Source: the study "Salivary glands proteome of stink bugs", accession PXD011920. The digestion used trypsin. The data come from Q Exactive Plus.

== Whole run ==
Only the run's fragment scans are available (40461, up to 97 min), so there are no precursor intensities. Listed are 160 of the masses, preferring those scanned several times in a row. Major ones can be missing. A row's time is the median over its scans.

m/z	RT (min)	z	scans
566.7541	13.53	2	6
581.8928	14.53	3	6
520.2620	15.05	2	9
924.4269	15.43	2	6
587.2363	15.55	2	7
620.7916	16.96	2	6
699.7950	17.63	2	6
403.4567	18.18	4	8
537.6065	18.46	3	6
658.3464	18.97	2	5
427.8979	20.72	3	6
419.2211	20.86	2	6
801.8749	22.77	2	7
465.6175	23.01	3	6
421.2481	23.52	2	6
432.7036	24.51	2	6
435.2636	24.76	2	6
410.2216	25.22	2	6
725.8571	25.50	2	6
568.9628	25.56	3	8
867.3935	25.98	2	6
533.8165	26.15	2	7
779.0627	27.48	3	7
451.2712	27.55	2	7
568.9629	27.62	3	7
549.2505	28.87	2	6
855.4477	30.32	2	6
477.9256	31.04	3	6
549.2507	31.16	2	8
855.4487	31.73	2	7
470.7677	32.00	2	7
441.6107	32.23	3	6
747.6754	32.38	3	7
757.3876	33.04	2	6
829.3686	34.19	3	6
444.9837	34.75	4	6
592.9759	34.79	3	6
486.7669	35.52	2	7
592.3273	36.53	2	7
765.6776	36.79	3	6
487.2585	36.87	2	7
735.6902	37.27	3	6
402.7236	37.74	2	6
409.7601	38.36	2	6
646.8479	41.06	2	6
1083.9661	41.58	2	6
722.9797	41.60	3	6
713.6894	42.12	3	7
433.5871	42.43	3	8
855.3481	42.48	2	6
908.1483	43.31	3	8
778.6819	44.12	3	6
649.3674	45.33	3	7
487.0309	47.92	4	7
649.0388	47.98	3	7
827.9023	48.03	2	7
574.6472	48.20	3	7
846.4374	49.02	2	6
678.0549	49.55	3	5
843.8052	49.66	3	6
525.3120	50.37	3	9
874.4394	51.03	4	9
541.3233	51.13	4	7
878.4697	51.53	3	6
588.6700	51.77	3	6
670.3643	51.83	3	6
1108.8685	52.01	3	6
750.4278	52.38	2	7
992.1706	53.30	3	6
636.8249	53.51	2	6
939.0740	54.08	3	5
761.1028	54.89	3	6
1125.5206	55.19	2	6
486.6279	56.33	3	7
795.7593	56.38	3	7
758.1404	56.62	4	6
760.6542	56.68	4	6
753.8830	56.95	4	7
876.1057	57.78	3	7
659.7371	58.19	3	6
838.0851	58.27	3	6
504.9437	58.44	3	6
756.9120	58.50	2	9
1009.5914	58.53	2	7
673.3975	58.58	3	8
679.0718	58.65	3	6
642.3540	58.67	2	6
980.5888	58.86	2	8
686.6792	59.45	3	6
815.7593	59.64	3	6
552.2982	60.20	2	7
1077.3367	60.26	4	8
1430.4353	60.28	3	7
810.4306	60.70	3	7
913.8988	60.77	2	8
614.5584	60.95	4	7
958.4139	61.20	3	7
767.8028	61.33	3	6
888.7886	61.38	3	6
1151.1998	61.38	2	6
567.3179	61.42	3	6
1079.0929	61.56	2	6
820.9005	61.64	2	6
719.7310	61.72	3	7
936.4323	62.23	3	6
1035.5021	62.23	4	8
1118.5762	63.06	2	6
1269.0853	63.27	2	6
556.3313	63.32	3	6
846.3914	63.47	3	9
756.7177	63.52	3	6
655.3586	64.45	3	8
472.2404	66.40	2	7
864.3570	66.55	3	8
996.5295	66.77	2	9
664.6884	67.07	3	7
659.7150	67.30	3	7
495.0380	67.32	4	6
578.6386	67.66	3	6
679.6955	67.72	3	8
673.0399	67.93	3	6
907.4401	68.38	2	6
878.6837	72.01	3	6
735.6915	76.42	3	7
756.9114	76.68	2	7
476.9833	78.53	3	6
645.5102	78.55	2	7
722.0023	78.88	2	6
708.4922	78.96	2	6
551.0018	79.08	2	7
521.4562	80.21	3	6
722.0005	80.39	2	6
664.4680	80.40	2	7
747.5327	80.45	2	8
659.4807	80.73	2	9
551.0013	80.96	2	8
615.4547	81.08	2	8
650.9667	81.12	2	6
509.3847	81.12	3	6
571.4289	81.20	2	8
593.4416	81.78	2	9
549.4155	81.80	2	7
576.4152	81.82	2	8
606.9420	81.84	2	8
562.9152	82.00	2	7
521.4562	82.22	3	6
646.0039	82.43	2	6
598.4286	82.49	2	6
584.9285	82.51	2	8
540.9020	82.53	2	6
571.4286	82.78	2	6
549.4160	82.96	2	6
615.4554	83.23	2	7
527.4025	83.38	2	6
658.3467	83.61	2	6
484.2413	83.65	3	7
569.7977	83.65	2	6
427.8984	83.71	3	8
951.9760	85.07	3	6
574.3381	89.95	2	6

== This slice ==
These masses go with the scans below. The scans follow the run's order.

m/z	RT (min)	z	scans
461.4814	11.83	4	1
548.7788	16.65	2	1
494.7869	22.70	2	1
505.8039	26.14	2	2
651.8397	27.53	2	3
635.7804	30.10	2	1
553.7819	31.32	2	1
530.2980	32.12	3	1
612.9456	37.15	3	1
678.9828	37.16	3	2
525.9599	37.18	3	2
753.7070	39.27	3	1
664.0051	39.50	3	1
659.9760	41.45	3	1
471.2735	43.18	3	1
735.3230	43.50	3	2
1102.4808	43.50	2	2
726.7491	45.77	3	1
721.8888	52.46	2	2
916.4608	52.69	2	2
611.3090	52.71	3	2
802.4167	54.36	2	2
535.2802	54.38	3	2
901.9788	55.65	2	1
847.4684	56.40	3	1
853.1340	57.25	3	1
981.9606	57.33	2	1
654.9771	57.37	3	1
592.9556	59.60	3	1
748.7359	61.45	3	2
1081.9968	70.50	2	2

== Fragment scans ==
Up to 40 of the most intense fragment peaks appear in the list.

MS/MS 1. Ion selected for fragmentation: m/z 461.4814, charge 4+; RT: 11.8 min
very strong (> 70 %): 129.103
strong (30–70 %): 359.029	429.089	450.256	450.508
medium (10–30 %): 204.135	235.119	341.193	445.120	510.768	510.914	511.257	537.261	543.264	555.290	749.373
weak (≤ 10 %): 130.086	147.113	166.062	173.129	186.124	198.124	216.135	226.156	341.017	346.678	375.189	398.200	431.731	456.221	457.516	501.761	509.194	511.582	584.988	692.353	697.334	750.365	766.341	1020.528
Ranking:
1) SKPHC[Carbamidomethyl]NVGTIGHVDHGK (0.99)
Peak annotations: y1-H2O = 129.10, y1-NH3 = 130.09, y1 = 147.11, y2-H2O = 186.12, b2-H2O = 198.12, y2 = 204.14, b2 = 216.14, y3 = 341.19, y6++ = 346.68, y7++ = 375.19, y8++ = 431.73, y4 = 456.22, y10-H2O++ = 501.76, PHC[Carbamidomethyl]N internal = 509.19, y10++ = 510.77, y14+++ = 510.91, y15+++ = 543.26, y5 = 555.29, y6 = 692.35, y13++ = 697.33, y7 = 749.37, y10 = 1020.53

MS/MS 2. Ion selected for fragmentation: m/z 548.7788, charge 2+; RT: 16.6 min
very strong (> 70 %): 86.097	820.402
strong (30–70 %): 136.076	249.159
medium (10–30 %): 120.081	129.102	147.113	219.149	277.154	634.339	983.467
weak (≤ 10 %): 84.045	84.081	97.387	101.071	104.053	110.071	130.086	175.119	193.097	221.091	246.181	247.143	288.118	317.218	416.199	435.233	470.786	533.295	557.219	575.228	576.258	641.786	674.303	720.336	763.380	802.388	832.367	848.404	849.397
Ranking:
1) IYGESSE[Methyl]AVK (0.60)
2) IYGE[Methyl]SSEAVK (0.10)
Localization is not certain.
Peak annotations under the best match: immonium E-H2O = 84.05, immonium K-NH3 = 84.08, immonium L/I = 86.10, y1-H2O = 129.10, y1-NH3 = 130.09, immonium Y = 136.08, y1 = 147.11, YG-CO internal = 193.10, YG internal = 221.09, y2 = 246.18, a2 = 249.16, b2 = 277.15, y3 = 317.22, y6 = 634.34, y7 = 763.38, y8-H2O = 802.39, y8 = 820.40, y9 = 983.47

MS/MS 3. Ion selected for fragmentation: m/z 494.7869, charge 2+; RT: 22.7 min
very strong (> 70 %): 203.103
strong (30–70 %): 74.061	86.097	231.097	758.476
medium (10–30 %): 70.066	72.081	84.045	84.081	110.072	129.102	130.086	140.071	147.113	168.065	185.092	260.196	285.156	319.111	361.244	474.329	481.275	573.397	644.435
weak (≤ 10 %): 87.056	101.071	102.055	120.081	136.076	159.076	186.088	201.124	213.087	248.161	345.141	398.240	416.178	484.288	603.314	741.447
Ranking:
1) TENAVITIK (0.99)
Peak annotations: immonium V = 72.08, a1 = 74.06, immonium E-H2O = 84.05, immonium K-NH3 = 84.08, immonium L/I = 86.10, immonium N = 87.06, immonium E = 102.06, y1-H2O = 129.10, y1-NH3 = 130.09, y1 = 147.11, NA internal = 186.09, a2 = 203.10, b2-H2O = 213.09, b2 = 231.10, y2 = 260.20, NAV internal = 285.16, b3 = 345.14, y3 = 361.24, NAVI internal = 398.24, b4 = 416.18, y4 = 474.33, y5 = 573.40, y6 = 644.44, y7-NH3 = 741.45, y7 = 758.48

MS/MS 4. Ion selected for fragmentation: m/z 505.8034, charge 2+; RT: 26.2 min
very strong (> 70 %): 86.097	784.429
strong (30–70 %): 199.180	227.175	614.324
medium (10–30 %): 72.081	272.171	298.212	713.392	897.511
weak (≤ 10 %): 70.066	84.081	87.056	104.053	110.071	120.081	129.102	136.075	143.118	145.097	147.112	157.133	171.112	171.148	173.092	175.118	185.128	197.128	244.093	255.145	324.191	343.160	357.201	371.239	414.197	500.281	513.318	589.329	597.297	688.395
Ranking:
1) ILAVNEVPR (0.99)
Peak annotations: immonium P = 70.07, immonium V = 72.08, immonium L/I = 86.10, immonium N = 87.06, AV-CO internal = 143.12, LA-CO internal = 157.13, AV internal = 171.11, y1 = 175.12, LA internal = 185.13, VP internal = 197.13, a2 = 199.18, b2 = 227.18, NE internal = 244.09, y2-NH3 = 255.15, y2 = 272.17, b3 = 298.21, VNE internal = 343.16, y6++ = 357.20, y3 = 371.24, AVNE internal = 414.20, y4 = 500.28, y5-NH3 = 597.30, y5 = 614.32, y6 = 713.39, y7 = 784.43, y8 = 897.51

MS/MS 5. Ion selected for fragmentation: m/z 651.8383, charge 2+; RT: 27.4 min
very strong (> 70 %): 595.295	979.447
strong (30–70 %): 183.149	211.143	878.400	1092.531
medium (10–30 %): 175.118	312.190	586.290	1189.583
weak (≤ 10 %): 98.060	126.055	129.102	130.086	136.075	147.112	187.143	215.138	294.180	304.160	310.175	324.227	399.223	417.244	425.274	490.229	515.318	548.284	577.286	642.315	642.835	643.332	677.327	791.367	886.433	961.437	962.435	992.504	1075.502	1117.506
Ranking:
1) IPITSNEMIER (0.99)
Peak annotations: y1 = 175.12, a2 = 183.15, IT-CO internal = 187.14, b2 = 211.14, IT internal = 215.14, PIT-H2O internal = 294.18, y2 = 304.16, PIT internal = 312.19, b3 = 324.23, PITS internal = 399.22, y3 = 417.24, b4 = 425.27, y8++ = 490.23, y4 = 548.28, y10-H2O++ = 586.29, y10++ = 595.30, parent-H2O++ = 642.84, parent-H2O++ isotope = 643.33, y5 = 677.33, y6 = 791.37, y7 = 878.40, b8 = 886.43, y8-H2O = 961.44, y8 = 979.45, y9-NH3 = 1075.50, y9 = 1092.53, y10 = 1189.58

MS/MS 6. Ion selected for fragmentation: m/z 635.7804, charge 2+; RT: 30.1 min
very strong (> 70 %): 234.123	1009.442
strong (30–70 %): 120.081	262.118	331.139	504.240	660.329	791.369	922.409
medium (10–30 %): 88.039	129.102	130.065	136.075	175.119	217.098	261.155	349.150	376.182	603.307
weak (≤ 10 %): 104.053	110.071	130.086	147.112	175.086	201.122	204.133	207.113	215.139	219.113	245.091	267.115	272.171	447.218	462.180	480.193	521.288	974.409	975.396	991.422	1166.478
Ranking:
1) NFSMMGVGADGGK (0.99)
Peak annotations: immonium D = 88.04, immonium M = 104.05, immonium F = 120.08, y1-H2O = 129.10, y1-NH3 = 130.09, y1 = 147.11, y2 = 204.13, a2 = 234.12, b2-NH3 = 245.09, y3 = 261.16, b2 = 262.12, b3-H2O = 331.14, b3 = 349.15, y4 = 376.18, y5 = 447.22, b4-H2O = 462.18, b4 = 480.19, y6 = 504.24, y7 = 603.31, y8 = 660.33, y9 = 791.37, y10 = 922.41, y11-H2O = 991.42, y11 = 1009.44

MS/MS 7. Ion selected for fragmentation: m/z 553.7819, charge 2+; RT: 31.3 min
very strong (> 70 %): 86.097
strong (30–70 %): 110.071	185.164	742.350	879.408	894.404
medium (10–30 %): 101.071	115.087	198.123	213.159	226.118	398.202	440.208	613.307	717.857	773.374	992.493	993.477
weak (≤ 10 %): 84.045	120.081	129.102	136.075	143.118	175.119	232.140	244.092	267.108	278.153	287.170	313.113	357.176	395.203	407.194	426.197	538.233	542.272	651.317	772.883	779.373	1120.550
Ranking:
1) IVDQLMEMK (0.99)
Peak annotations: immonium E-H2O = 84.05, immonium L/I = 86.10, immonium Q = 101.07, y1-H2O = 129.10, a2 = 185.16, b2 = 213.16, y2 = 278.15, DQL internal = 357.18, y3 = 407.19, y4 = 538.23, y5 = 651.32, y6 = 779.37, y7 = 894.40, y8 = 993.48

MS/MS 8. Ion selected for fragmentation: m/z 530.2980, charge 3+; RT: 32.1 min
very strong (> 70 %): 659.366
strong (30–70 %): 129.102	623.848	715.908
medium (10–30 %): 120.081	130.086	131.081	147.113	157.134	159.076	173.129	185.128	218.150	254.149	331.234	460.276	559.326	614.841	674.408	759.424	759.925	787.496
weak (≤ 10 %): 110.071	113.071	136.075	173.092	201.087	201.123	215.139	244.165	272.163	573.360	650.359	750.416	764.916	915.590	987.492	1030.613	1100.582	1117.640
Ranking:
1) ASLAESDKITLEIAK (0.99)
Peak annotations: y1-H2O = 129.10, y1-NH3 = 130.09, a2 = 131.08, y1 = 147.11, LA-CO internal = 157.13, b2 = 159.08, AE-CO internal = 173.09, LA internal = 185.13, AE internal = 201.09, y2-NH3 = 201.12, IT internal = 215.14, y2 = 218.15, a3 = 244.17, b3-H2O = 254.15, b3 = 272.16, y3 = 331.23, y4 = 460.28, y10++ = 559.33, y5 = 573.36, y11-H2O++ = 614.84, y11++ = 623.85, y12-H2O++ = 650.36, y12++ = 659.37, y6 = 674.41, y13++ = 715.91, y14-H2O++ = 750.42, y14++ = 759.42, y14++ isotope = 759.93, y7 = 787.50, y8 = 915.59, y9 = 1030.61, y10 = 1117.64

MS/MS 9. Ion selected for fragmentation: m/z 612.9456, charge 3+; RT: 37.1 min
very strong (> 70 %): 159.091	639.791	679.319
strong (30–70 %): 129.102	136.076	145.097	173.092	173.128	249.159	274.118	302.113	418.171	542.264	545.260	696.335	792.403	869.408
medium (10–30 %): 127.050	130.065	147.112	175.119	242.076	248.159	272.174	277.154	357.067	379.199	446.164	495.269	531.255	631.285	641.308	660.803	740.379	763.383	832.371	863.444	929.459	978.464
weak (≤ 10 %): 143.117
Ranking:
1) GSDWLGDQDAIHYMTK (0.99)
Peak annotations: b2-H2O = 127.05, y1-H2O = 129.10, immonium Y = 136.08, y1 = 147.11, immonium W = 159.09, b3-H2O = 242.08, y2 = 248.16, DW-CO internal = 274.12, DW internal = 302.11, y3 = 379.20, a4 = 418.17, b4 = 446.16, y4 = 542.26, y9-NH3++ = 545.26, y11-NH3++ = 631.29, y11++ = 639.79, y5 = 679.32, y12++ = 696.34, y6 = 792.40, y7 = 863.44, y8 = 978.46

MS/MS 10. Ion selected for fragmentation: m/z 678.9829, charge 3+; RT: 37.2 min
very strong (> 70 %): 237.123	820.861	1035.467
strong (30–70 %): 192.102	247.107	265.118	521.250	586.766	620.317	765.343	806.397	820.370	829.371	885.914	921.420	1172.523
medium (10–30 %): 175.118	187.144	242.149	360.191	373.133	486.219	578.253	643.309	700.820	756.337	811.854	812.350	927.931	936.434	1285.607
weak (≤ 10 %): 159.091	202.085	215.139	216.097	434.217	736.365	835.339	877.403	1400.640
Ranking:
1) YTIQEDIHNDWVSC[Carbamidomethyl]VR (0.99)
Peak annotations: immonium W = 159.09, y1 = 175.12, TI-CO internal = 187.14, TI internal = 215.14, a2 = 237.12, IQ internal = 242.15, b2-H2O = 247.11, b2 = 265.12, b3-H2O = 360.19, QED internal = 373.13, y3 = 434.22, IQED internal = 486.22, y4 = 521.25, y9-NH3++ = 578.25, y9++ = 586.77, y5 = 620.32, y10++ = 643.31, y11++ = 700.82, y12-H2O++ = 756.34, y12++ = 765.34, y6 = 806.40, y13-H2O++ = 820.37, y13-NH3++ = 820.86, y13++ = 829.37, y14-NH3++ = 877.40, y14++ = 885.91, y7 = 921.42, y15-NH3++ = 927.93, y15++ = 936.43, y8 = 1035.47, y9 = 1172.52, y10 = 1285.61, y11 = 1400.64

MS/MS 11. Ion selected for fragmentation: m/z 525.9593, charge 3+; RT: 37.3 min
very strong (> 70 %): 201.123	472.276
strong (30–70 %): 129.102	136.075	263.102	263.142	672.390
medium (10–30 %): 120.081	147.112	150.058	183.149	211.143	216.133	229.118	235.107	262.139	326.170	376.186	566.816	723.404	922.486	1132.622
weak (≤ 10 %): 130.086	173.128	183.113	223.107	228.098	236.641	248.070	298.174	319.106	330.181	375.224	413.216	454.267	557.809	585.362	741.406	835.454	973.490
Ranking:
1) DLSKPLSYSLPIDK (0.99)
Peak annotations: y1-H2O = 129.10, y1-NH3 = 130.09, immonium Y = 136.08, y1 = 147.11, PL-CO internal = 183.15, a2 = 201.12, PL internal = 211.14, SK internal = 216.13, b2 = 229.12, y4++ = 236.64, y2 = 262.14, PLS internal = 298.17, PID internal = 326.17, y3 = 375.22, y4-H2O = 454.27, y4 = 472.28, y10-H2O++ = 557.81, y10++ = 566.82, y5 = 585.36, y6 = 672.39, b7-H2O = 723.40, b7 = 741.41, y7 = 835.45, y8 = 922.49, b9-H2O = 973.49, y10 = 1132.62

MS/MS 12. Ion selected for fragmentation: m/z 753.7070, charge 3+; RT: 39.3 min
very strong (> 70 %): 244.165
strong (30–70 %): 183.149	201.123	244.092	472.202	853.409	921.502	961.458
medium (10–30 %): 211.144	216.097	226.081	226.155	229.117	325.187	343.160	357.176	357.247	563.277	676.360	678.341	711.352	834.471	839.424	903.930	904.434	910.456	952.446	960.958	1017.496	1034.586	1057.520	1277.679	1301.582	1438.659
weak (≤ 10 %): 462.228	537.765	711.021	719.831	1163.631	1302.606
Ranking:
1) GAPLNTPVAHDEFAYLTETGR (0.99)
Peak annotations: PLN internal = 325.19, y4 = 462.23, y5 = 563.28, y6 = 676.36, y19+++ = 711.02, y19+++ isotope = 711.35, y12++ = 719.83, y7 = 839.42, y15++ = 853.41, y16++ = 903.93, y16++ isotope = 904.43, y8 = 910.46, y17-NH3++ = 952.45, y17++ = 960.96, y17++ isotope = 961.46, y18++ = 1017.50, y9 = 1057.52, y12 = 1438.66
Apparently also in the isolation window: DINEISNSIYIPK (2+, m/z 753.40): b2 = 229.12, y2 = 244.17, b3 = 343.16, y3 = 357.25, b4 = 472.20, y7 = 834.47, y8 = 921.50, y9 = 1034.59, y10 = 1163.63

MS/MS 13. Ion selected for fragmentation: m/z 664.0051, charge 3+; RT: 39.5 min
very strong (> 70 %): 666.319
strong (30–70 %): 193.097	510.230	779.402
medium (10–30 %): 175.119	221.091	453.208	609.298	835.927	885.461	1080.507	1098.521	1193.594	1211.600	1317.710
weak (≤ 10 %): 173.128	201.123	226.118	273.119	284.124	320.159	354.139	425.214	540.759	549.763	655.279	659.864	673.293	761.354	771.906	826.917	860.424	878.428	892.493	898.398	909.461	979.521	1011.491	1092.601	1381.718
Ranking: unassigned

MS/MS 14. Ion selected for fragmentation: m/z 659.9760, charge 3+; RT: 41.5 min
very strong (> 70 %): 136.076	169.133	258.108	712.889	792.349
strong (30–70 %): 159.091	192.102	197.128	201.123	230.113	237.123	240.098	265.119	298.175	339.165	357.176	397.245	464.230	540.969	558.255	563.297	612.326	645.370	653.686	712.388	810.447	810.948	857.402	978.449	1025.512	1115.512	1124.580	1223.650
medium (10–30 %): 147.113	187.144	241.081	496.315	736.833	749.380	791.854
Against scan 10, this peptide measures about 57.02 Da lighter. The peaks in common include scan 10's b2. Moved by the same mass: that scan's y4 to 464.23, y5 to 563.30, y6 to 749.38, y8 to 978.45, y9 to 1115.51.
Ranking:
1) YTIQEDIHNDWVSCVR (0.90)
Peak annotations: immonium Y = 136.08, immonium W = 159.09, a2 = 237.12, b2 = 265.12, y4 = 464.23, y9++ = 558.26, y5 = 563.30, y12++ = 736.83, y6 = 749.38, y13-H2O++ = 791.85, b13-H2O++ = 792.35, y14++ = 857.40, y8 = 978.45, y9 = 1115.51

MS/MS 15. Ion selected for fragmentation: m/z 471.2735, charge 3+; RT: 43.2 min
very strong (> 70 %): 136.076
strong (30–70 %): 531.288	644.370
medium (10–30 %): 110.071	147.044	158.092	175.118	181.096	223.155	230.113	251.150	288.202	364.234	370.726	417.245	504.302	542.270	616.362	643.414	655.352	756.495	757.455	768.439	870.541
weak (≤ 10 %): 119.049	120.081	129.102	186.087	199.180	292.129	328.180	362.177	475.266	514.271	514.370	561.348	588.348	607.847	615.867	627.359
Ranking:
1) YQLHLLLNELR (0.99)
Peak annotations: immonium H = 110.07, immonium Y = 136.08, y1-NH3 = 158.09, y1 = 175.12, LH-CO internal = 223.16, LH internal = 251.15, y2 = 288.20, b2 = 292.13, b5++ = 328.18, LHL internal = 364.23, y3 = 417.25, y8++ = 504.30, y4 = 531.29, b4 = 542.27, y10-H2O++ = 615.87, y10-NH3++ = 616.36, a5 = 627.36, y5 = 644.37, b5 = 655.35, y6 = 757.46, b6 = 768.44, y7 = 870.54

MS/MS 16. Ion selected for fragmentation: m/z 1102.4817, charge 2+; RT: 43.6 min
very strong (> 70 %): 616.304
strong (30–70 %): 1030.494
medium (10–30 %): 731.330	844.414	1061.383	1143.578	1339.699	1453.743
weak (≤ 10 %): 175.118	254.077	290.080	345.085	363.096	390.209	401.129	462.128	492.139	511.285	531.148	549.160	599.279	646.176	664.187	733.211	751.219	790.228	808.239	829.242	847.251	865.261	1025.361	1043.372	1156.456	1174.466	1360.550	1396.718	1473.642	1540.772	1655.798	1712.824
Ranking:
1) DSC[Carbamidomethyl]EGDSGGPVIWLDPETNR (0.99)
Peak annotations: y1 = 175.12, C[Carbamidomethyl]E internal = 290.08, b3-H2O = 345.09, b3 = 363.10, y3 = 390.21, C[Carbamidomethyl]EGD internal = 462.13, b4 = 492.14, b5-H2O = 531.15, b5 = 549.16, y5-NH3 = 599.28, y5 = 616.30, b6-H2O = 646.18, b6 = 664.19, y6 = 731.33, b7-H2O = 733.21, b7 = 751.22, b8-H2O = 790.23, b8 = 808.24, y7 = 844.41, b9-H2O = 847.25, b9 = 865.26, y8 = 1030.49, b11-H2O = 1043.37, b11 = 1061.38, y9 = 1143.58, b12-H2O = 1156.46, b12 = 1174.47, y11 = 1339.70, b13 = 1360.55, y12 = 1396.72, y13 = 1453.74, b14 = 1473.64, y14 = 1540.77, y15 = 1655.80, y16 = 1712.82

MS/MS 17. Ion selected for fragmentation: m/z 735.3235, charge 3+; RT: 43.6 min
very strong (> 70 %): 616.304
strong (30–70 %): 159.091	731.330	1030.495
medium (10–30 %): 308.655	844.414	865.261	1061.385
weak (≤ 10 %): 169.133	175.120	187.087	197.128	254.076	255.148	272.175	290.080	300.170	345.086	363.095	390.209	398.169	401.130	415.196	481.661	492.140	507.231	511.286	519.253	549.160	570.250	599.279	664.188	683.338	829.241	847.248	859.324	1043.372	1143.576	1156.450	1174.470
The same neutral mass as scan 16, at another charge and at about the same time. The peaks in common include scan 16's b12, y1, y3, y5, y6, y7, y8 and y9.
Ranking:
1) DSC[Carbamidomethyl]EGDSGGPVIWLDPETNR (0.99)
Peak annotations: immonium W = 159.09, PV-CO internal = 169.13, y1 = 175.12, PV internal = 197.13, IW-CO internal = 272.18, C[Carbamidomethyl]E internal = 290.08, IW internal = 300.17, y5++ = 308.66, b3-H2O = 345.09, b3 = 363.10, y3 = 390.21, WLD internal = 415.20, b4 = 492.14, y4 = 519.25, b5 = 549.16, y5-NH3 = 599.28, y5 = 616.30, b6 = 664.19, y6 = 731.33, y7 = 844.41, b9-H2O = 847.25, b9 = 865.26, y8 = 1030.50, b11-H2O = 1043.37, b11 = 1061.39, y9 = 1143.58, b12-H2O = 1156.45, b12 = 1174.47

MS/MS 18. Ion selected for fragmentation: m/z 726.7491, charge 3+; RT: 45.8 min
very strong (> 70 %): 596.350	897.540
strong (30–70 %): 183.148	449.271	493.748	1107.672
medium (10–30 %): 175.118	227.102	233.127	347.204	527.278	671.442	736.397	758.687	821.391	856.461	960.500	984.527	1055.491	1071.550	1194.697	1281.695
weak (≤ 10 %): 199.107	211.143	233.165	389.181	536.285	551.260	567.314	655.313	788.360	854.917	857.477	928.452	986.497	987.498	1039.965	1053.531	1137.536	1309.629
Ranking:
1) RLPTQPYQSPIPELNLIAK (0.90)
Peak annotations: b3-H2O++ = 175.12, LP-CO internal = 183.15, PT internal = 199.11, LP internal = 211.14, PE internal = 227.10, b6++ = 347.20, QPY internal = 389.18, y8++ = 449.27, b9-H2O++ = 527.28, b9++ = 536.29, PELNL internal = 567.31, b5 = 596.35, y6 = 671.44, b7 = 856.46, y8 = 897.54, b8 = 984.53, b9-H2O = 1053.53, b9 = 1071.55, y10 = 1107.67, y11 = 1194.70, b11 = 1281.70

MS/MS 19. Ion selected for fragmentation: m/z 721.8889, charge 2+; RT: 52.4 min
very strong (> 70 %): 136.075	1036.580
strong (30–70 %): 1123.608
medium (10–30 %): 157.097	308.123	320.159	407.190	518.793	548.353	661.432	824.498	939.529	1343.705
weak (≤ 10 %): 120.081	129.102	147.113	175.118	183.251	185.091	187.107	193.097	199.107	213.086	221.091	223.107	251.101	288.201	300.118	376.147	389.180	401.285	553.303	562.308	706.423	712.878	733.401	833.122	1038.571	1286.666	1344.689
Ranking:
1) VGYSPDYIFLLR (0.99)
Peak annotations: immonium F = 120.08, a2 = 129.10, immonium Y = 136.08, b2 = 157.10, y1 = 175.12, SP internal = 185.09, GY-CO internal = 193.10, PD internal = 213.09, GY internal = 221.09, YS-CO internal = 223.11, YS internal = 251.10, y2 = 288.20, SPD internal = 300.12, GYS internal = 308.12, b3 = 320.16, PDY internal = 376.15, b4-H2O = 389.18, y3 = 401.29, b4 = 407.19, y8++ = 518.79, y4 = 548.35, y9-H2O++ = 553.30, y9++ = 562.31, y5 = 661.43, parent-H2O++ = 712.88, y6 = 824.50, y7 = 939.53, y8 = 1036.58, y9 = 1123.61, y10 = 1286.67

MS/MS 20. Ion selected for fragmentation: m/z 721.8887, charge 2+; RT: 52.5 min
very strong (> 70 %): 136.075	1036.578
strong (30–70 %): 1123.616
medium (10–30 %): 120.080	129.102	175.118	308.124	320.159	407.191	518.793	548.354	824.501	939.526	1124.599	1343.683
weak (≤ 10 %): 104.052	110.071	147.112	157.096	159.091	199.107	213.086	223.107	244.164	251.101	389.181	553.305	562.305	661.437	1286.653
Same precursor as scan 19 and at about the same time. The peaks in common include that scan's y4, y5, y6, y7, y8, y8++, y9 and y9++.
Ranking:
1) VGYSPDYIFLLR (0.99)
Peak annotations: immonium F = 120.08, a2 = 129.10, immonium Y = 136.08, b2 = 157.10, y1 = 175.12, PD internal = 213.09, YS-CO internal = 223.11, YS internal = 251.10, GYS internal = 308.12, b3 = 320.16, b4-H2O = 389.18, b4 = 407.19, y8++ = 518.79, y4 = 548.35, y9-H2O++ = 553.31, y9++ = 562.31, y5 = 661.44, y6 = 824.50, y7 = 939.53, y8 = 1036.58, y9 = 1123.62, y11 = 1343.68

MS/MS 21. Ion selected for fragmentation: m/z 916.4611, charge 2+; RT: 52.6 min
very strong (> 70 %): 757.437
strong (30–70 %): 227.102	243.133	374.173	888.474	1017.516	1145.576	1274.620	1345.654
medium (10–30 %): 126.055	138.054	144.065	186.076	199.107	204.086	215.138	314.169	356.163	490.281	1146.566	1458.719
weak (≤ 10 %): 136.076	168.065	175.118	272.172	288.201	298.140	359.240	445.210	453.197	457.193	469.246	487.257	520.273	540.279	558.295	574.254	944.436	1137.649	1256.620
Ranking:
1) ELMLAEQEMPGLMALR (0.99)
Peak annotations: y1 = 175.12, a2 = 215.14, b2 = 243.13, y2 = 288.20, LAE internal = 314.17, b3-H2O = 356.16, y3 = 359.24, b3 = 374.17, MLAE internal = 445.21, b4-H2O = 469.25, b4 = 487.26, y4 = 490.28, b5-H2O = 540.28, b5 = 558.30, y7 = 757.44, y8 = 888.47, b8 = 944.44, y9 = 1017.52, y10 = 1145.58, y11-H2O = 1256.62, y11 = 1274.62, y12 = 1345.65

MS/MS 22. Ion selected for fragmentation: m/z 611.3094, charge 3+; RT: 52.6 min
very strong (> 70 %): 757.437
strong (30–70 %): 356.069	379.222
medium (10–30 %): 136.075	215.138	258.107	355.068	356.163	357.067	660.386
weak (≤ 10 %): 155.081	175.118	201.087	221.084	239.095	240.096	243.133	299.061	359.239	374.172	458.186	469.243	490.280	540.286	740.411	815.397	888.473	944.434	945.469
Same neutral mass as scan 21, at another charge and at about the same time. Shared peaks include scan 21's b2, b3, b8, y1, y3, y4, y7 and y8.
Ranking:
1) ELMLAEQEMPGLMALR (0.99)
Peak annotations: PG internal = 155.08, y1 = 175.12, AE internal = 201.09, a2 = 215.14, EQ-H2O internal = 240.10, b2 = 243.13, EQ internal = 258.11, b3-H2O = 356.16, y3 = 359.24, b3 = 374.17, y7++ = 379.22, AEQE internal = 458.19, b4-H2O = 469.24, y4 = 490.28, b5-H2O = 540.29, y6 = 660.39, y7-NH3 = 740.41, y7 = 757.44, b7 = 815.40, y8 = 888.47, b8 = 944.43

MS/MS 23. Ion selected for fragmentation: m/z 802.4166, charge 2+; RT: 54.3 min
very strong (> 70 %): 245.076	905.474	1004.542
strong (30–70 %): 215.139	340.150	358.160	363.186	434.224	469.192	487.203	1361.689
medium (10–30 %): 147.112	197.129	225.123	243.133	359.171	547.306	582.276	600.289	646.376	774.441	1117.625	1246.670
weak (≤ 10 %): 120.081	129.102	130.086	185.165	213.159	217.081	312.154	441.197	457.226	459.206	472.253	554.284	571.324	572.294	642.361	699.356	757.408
Ranking:
1) EIDEIVMQVLASEK (0.99)
Peak annotations: y1-H2O = 129.10, y1-NH3 = 130.09, y1 = 147.11, IV-CO internal = 185.17, IV internal = 213.16, a2 = 215.14, SE internal = 217.08, b2-H2O = 225.12, b2 = 243.13, DE internal = 245.08, b3-H2O = 340.15, b3 = 358.16, VMQ internal = 359.17, y3 = 363.19, y4 = 434.22, DEIV internal = 457.23, a4 = 459.21, b4-H2O = 469.19, b4 = 487.20, y5 = 547.31, a5 = 572.29, b5-H2O = 582.28, b5 = 600.29, y6 = 646.38, b6 = 699.36, y7-NH3 = 757.41, y7 = 774.44, y8 = 905.47, y9 = 1004.54, y10 = 1117.63, y11 = 1246.67, y12 = 1361.69

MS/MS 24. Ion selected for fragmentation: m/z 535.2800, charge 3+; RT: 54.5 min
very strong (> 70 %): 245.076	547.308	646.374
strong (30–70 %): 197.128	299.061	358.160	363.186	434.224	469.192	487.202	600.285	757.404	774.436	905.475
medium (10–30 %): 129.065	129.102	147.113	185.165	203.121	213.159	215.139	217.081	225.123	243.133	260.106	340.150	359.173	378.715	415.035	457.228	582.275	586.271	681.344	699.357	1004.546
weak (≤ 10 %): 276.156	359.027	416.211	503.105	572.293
The same neutral mass as scan 23, in a different charge state and at about the same time. The peaks in common include scan 23's y1, y3, y4, y5, y6, y7, y8 and y9.
Ranking:
1) EIDEIVMQVLASEK (0.99)
Peak annotations: y1-H2O = 129.10, y1 = 147.11, IV-CO internal = 185.17, IV internal = 213.16, a2 = 215.14, SE internal = 217.08, b2-H2O = 225.12, b2 = 243.13, DE internal = 245.08, MQ internal = 260.11, y2 = 276.16, b3-H2O = 340.15, b3 = 358.16, VMQ internal = 359.17, y3 = 363.19, y7-H2O++ = 378.72, y4-H2O = 416.21, y4 = 434.22, DEIV internal = 457.23, b4-H2O = 469.19, b4 = 487.20, y5 = 547.31, a5 = 572.29, b5-H2O = 582.28, b5 = 600.29, y6 = 646.37, b6 = 699.36, y7-NH3 = 757.40, y7 = 774.44, y8 = 905.48, y9 = 1004.55

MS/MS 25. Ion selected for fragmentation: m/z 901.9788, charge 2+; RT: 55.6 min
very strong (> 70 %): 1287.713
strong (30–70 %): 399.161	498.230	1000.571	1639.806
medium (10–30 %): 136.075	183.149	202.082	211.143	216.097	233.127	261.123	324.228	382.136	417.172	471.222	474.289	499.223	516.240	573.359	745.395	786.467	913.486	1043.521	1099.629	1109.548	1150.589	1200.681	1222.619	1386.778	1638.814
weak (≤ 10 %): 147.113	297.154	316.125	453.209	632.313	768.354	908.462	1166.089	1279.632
Ranking:
1) SNNTVSTVVDNVVDLVK (0.99)
Peak annotations: y1 = 147.11, b2 = 202.08, NT internal = 216.10, b3 = 316.13, b4-H2O = 399.16, b4 = 417.17, y4 = 474.29, b5-H2O = 498.23, b5 = 516.24, y5 = 573.36, y7 = 786.47, y9 = 1000.57, y10 = 1099.63, y11 = 1200.68, y12 = 1287.71, y13 = 1386.78, b16-H2O = 1638.81, b16-NH3 = 1639.81

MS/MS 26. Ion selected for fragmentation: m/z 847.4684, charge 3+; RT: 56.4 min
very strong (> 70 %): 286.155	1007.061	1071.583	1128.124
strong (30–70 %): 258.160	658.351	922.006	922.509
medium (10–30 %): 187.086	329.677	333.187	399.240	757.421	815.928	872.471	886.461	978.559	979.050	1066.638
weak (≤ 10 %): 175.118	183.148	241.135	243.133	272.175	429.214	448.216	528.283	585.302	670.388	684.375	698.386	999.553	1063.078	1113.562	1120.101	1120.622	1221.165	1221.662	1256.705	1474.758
Ranking:
1) VWLEGLVLRPTYNLEVPLDSAR (0.99)
Peak annotations: y1 = 175.12, LE internal = 243.13, a2 = 258.16, b2 = 286.16, y6++ = 329.68, y3 = 333.19, b3 = 399.24, WLE internal = 429.21, y4 = 448.22, b4 = 528.28, b5 = 585.30, y6 = 658.35, a6 = 670.39, b6 = 698.39, y7 = 757.42, y14++ = 815.93, y15++ = 872.47, y8 = 886.46, y16++ = 922.01, y16++ isotope = 922.51, y17++ = 978.56, y9 = 999.55, y18++ = 1007.06, y19-NH3++ = 1063.08, b9 = 1066.64, y19++ = 1071.58, y20++ = 1128.12, y21++ = 1221.17, y21++ isotope = 1221.66, y13 = 1474.76

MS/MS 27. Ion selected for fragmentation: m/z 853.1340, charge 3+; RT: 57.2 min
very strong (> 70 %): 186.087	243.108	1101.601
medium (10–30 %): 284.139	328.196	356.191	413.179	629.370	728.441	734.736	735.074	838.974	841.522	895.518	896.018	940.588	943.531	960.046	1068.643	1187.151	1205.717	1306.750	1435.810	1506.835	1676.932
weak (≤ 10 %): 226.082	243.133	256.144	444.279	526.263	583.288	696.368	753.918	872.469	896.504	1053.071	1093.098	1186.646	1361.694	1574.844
Ranking:
1) NAGLPWELGIAETHQVLVLNNLR (0.99)
Peak annotations: b2 = 186.09, b3-NH3 = 226.08, b3 = 243.11, EL internal = 243.13, PW-CO internal = 256.14, PW internal = 284.14, a4 = 328.20, b4 = 356.19, PWE internal = 413.18, LPWE internal = 526.26, PWELG internal = 583.29, y5 = 629.37, PWELGI internal = 696.37, y6 = 728.44, y13++ = 753.92, y15++ = 838.97, y7 = 841.52, y16++ = 895.52, y16++ isotope = 896.02, y8 = 940.59, y17++ = 960.05, y18++ = 1053.07, y9 = 1068.64, y19-NH3++ = 1093.10, y19++ = 1101.60, y21++ = 1186.65, y21++ isotope = 1187.15, y10 = 1205.72, y11 = 1306.75, y12 = 1435.81, y13 = 1506.84, y15 = 1676.93

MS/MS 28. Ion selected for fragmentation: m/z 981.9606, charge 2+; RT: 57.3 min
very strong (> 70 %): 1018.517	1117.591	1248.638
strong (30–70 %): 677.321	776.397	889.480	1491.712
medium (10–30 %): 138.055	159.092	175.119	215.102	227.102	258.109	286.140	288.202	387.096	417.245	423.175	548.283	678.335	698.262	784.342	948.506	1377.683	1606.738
Ranking:
1) VDAADNEMVELVEMEIR (0.99)
Peak annotations: y1 = 175.12, b2 = 215.10, DAA internal = 258.11, b3 = 286.14, y2 = 288.20, y3 = 417.25, y4 = 548.28, y5 = 677.32, b7-NH3 = 698.26, y6 = 776.40, y7 = 889.48, y8 = 1018.52, y9 = 1117.59, y10 = 1248.64, y11 = 1377.68, y12 = 1491.71, y13 = 1606.74

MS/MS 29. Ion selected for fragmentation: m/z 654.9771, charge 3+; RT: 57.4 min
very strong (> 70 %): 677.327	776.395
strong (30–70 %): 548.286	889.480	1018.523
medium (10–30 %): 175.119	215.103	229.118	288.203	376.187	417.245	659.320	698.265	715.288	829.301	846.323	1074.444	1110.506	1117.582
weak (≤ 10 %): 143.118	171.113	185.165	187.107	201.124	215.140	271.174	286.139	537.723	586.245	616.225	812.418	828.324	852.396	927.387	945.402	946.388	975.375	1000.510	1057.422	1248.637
Same neutral mass as scan 28, in a different charge state and at about the same time. Shared peaks include scan 28's y3, y4, y5, y6, y7, y8, y9 and y10.
Ranking:
1) VDAADNEMVELVEMEIR (0.99)
Peak annotations: y1 = 175.12, a2 = 187.11, VE-CO internal = 201.12, b2 = 215.10, VE internal = 229.12, y2-NH3 = 271.17, b3 = 286.14, y2 = 288.20, y3 = 417.25, y4 = 548.29, b6 = 586.25, y5-H2O = 659.32, y5 = 677.33, b7-NH3 = 698.27, b7 = 715.29, y6 = 776.40, b8-H2O = 828.32, b8-NH3 = 829.30, b8 = 846.32, y7 = 889.48, b9-H2O = 927.39, b9 = 945.40, y8-H2O = 1000.51, y8 = 1018.52, b10-NH3 = 1057.42, b10 = 1074.44, y9 = 1117.58, y10 = 1248.64

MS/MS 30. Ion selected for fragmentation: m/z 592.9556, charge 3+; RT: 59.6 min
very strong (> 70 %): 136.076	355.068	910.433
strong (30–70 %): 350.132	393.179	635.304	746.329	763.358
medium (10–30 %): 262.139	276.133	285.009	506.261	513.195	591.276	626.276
Ranking:
1) LQDAYYIFQELMDK (0.99)
Peak annotations: immonium Y = 136.08, y2 = 262.14, FQ internal = 276.13, DAY internal = 350.13, y3 = 393.18, y4 = 506.26, DAYY internal = 513.20, b5 = 591.28, y5 = 635.30, y6-NH3 = 746.33, y6 = 763.36, y7 = 910.43

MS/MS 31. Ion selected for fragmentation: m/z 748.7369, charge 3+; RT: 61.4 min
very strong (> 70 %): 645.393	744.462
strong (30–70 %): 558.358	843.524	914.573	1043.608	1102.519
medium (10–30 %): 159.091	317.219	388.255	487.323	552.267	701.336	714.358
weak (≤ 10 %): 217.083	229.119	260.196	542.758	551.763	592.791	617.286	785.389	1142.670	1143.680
Ranking:
1) WKGENVATSEVEAVVSAVAGLK (0.99)
Peak annotations: immonium W = 159.09, SE internal = 217.08, EV internal = 229.12, y2 = 260.20, y3 = 317.22, y4 = 388.26, y5 = 487.32, b10-H2O++ = 542.76, b10++ = 551.76, b10++ isotope = 552.27, y6 = 558.36, b11-NH3++ = 592.79, y7 = 645.39, b13++ = 701.34, b6 = 714.36, y8 = 744.46, b7 = 785.39, y9 = 843.52, y10 = 914.57, y11 = 1043.61, b10 = 1102.52, y12 = 1142.67, y12 isotope = 1143.68

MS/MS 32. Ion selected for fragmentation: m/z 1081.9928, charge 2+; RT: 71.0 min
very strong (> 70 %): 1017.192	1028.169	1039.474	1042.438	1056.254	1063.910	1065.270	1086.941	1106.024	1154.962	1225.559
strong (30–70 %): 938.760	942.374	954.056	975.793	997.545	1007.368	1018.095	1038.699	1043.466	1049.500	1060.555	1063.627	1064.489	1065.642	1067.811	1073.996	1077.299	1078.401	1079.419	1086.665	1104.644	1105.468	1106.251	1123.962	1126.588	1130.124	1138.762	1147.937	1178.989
Ranking: not identified

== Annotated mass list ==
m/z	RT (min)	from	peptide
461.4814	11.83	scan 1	SKPHC[Carbamidomethyl]NVGTIGHVDHGK
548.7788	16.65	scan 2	IYGESSE[Methyl]AVK (uncertain)
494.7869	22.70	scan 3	TENAVITIK
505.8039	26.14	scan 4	ILAVNEVPR
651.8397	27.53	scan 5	IPITSNEMIER
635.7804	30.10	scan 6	NFSMMGVGADGGK
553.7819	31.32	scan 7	IVDQLMEMK
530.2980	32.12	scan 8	ASLAESDKITLEIAK
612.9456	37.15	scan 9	GSDWLGDQDAIHYMTK
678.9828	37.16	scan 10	YTIQEDIHNDWVSC[Carbamidomethyl]VR
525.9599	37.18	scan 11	DLSKPLSYSLPIDK
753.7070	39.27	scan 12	GAPLNTPVAHDEFAYLTETGR
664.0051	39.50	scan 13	unassigned
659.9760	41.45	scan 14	YTIQEDIHNDWVSCVR
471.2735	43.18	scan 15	YQLHLLLNELR
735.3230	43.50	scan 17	DSC[Carbamidomethyl]EGDSGGPVIWLDPETNR
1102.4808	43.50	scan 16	DSC[Carbamidomethyl]EGDSGGPVIWLDPETNR
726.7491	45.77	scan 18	RLPTQPYQSPIPELNLIAK
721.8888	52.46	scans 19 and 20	VGYSPDYIFLLR
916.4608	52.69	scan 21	ELMLAEQEMPGLMALR
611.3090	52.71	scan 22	ELMLAEQEMPGLMALR
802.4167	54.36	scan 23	EIDEIVMQVLASEK
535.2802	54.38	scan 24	EIDEIVMQVLASEK
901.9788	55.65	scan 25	SNNTVSTVVDNVVDLVK
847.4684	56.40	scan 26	VWLEGLVLRPTYNLEVPLDSAR
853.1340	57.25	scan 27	NAGLPWELGIAETHQVLVLNNLR
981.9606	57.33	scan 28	VDAADNEMVELVEMEIR
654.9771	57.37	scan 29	VDAADNEMVELVEMEIR
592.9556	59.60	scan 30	LQDAYYIFQELMDK
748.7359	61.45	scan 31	WKGENVATSEVEAVVSAVAGLK
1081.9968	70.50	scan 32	unassigned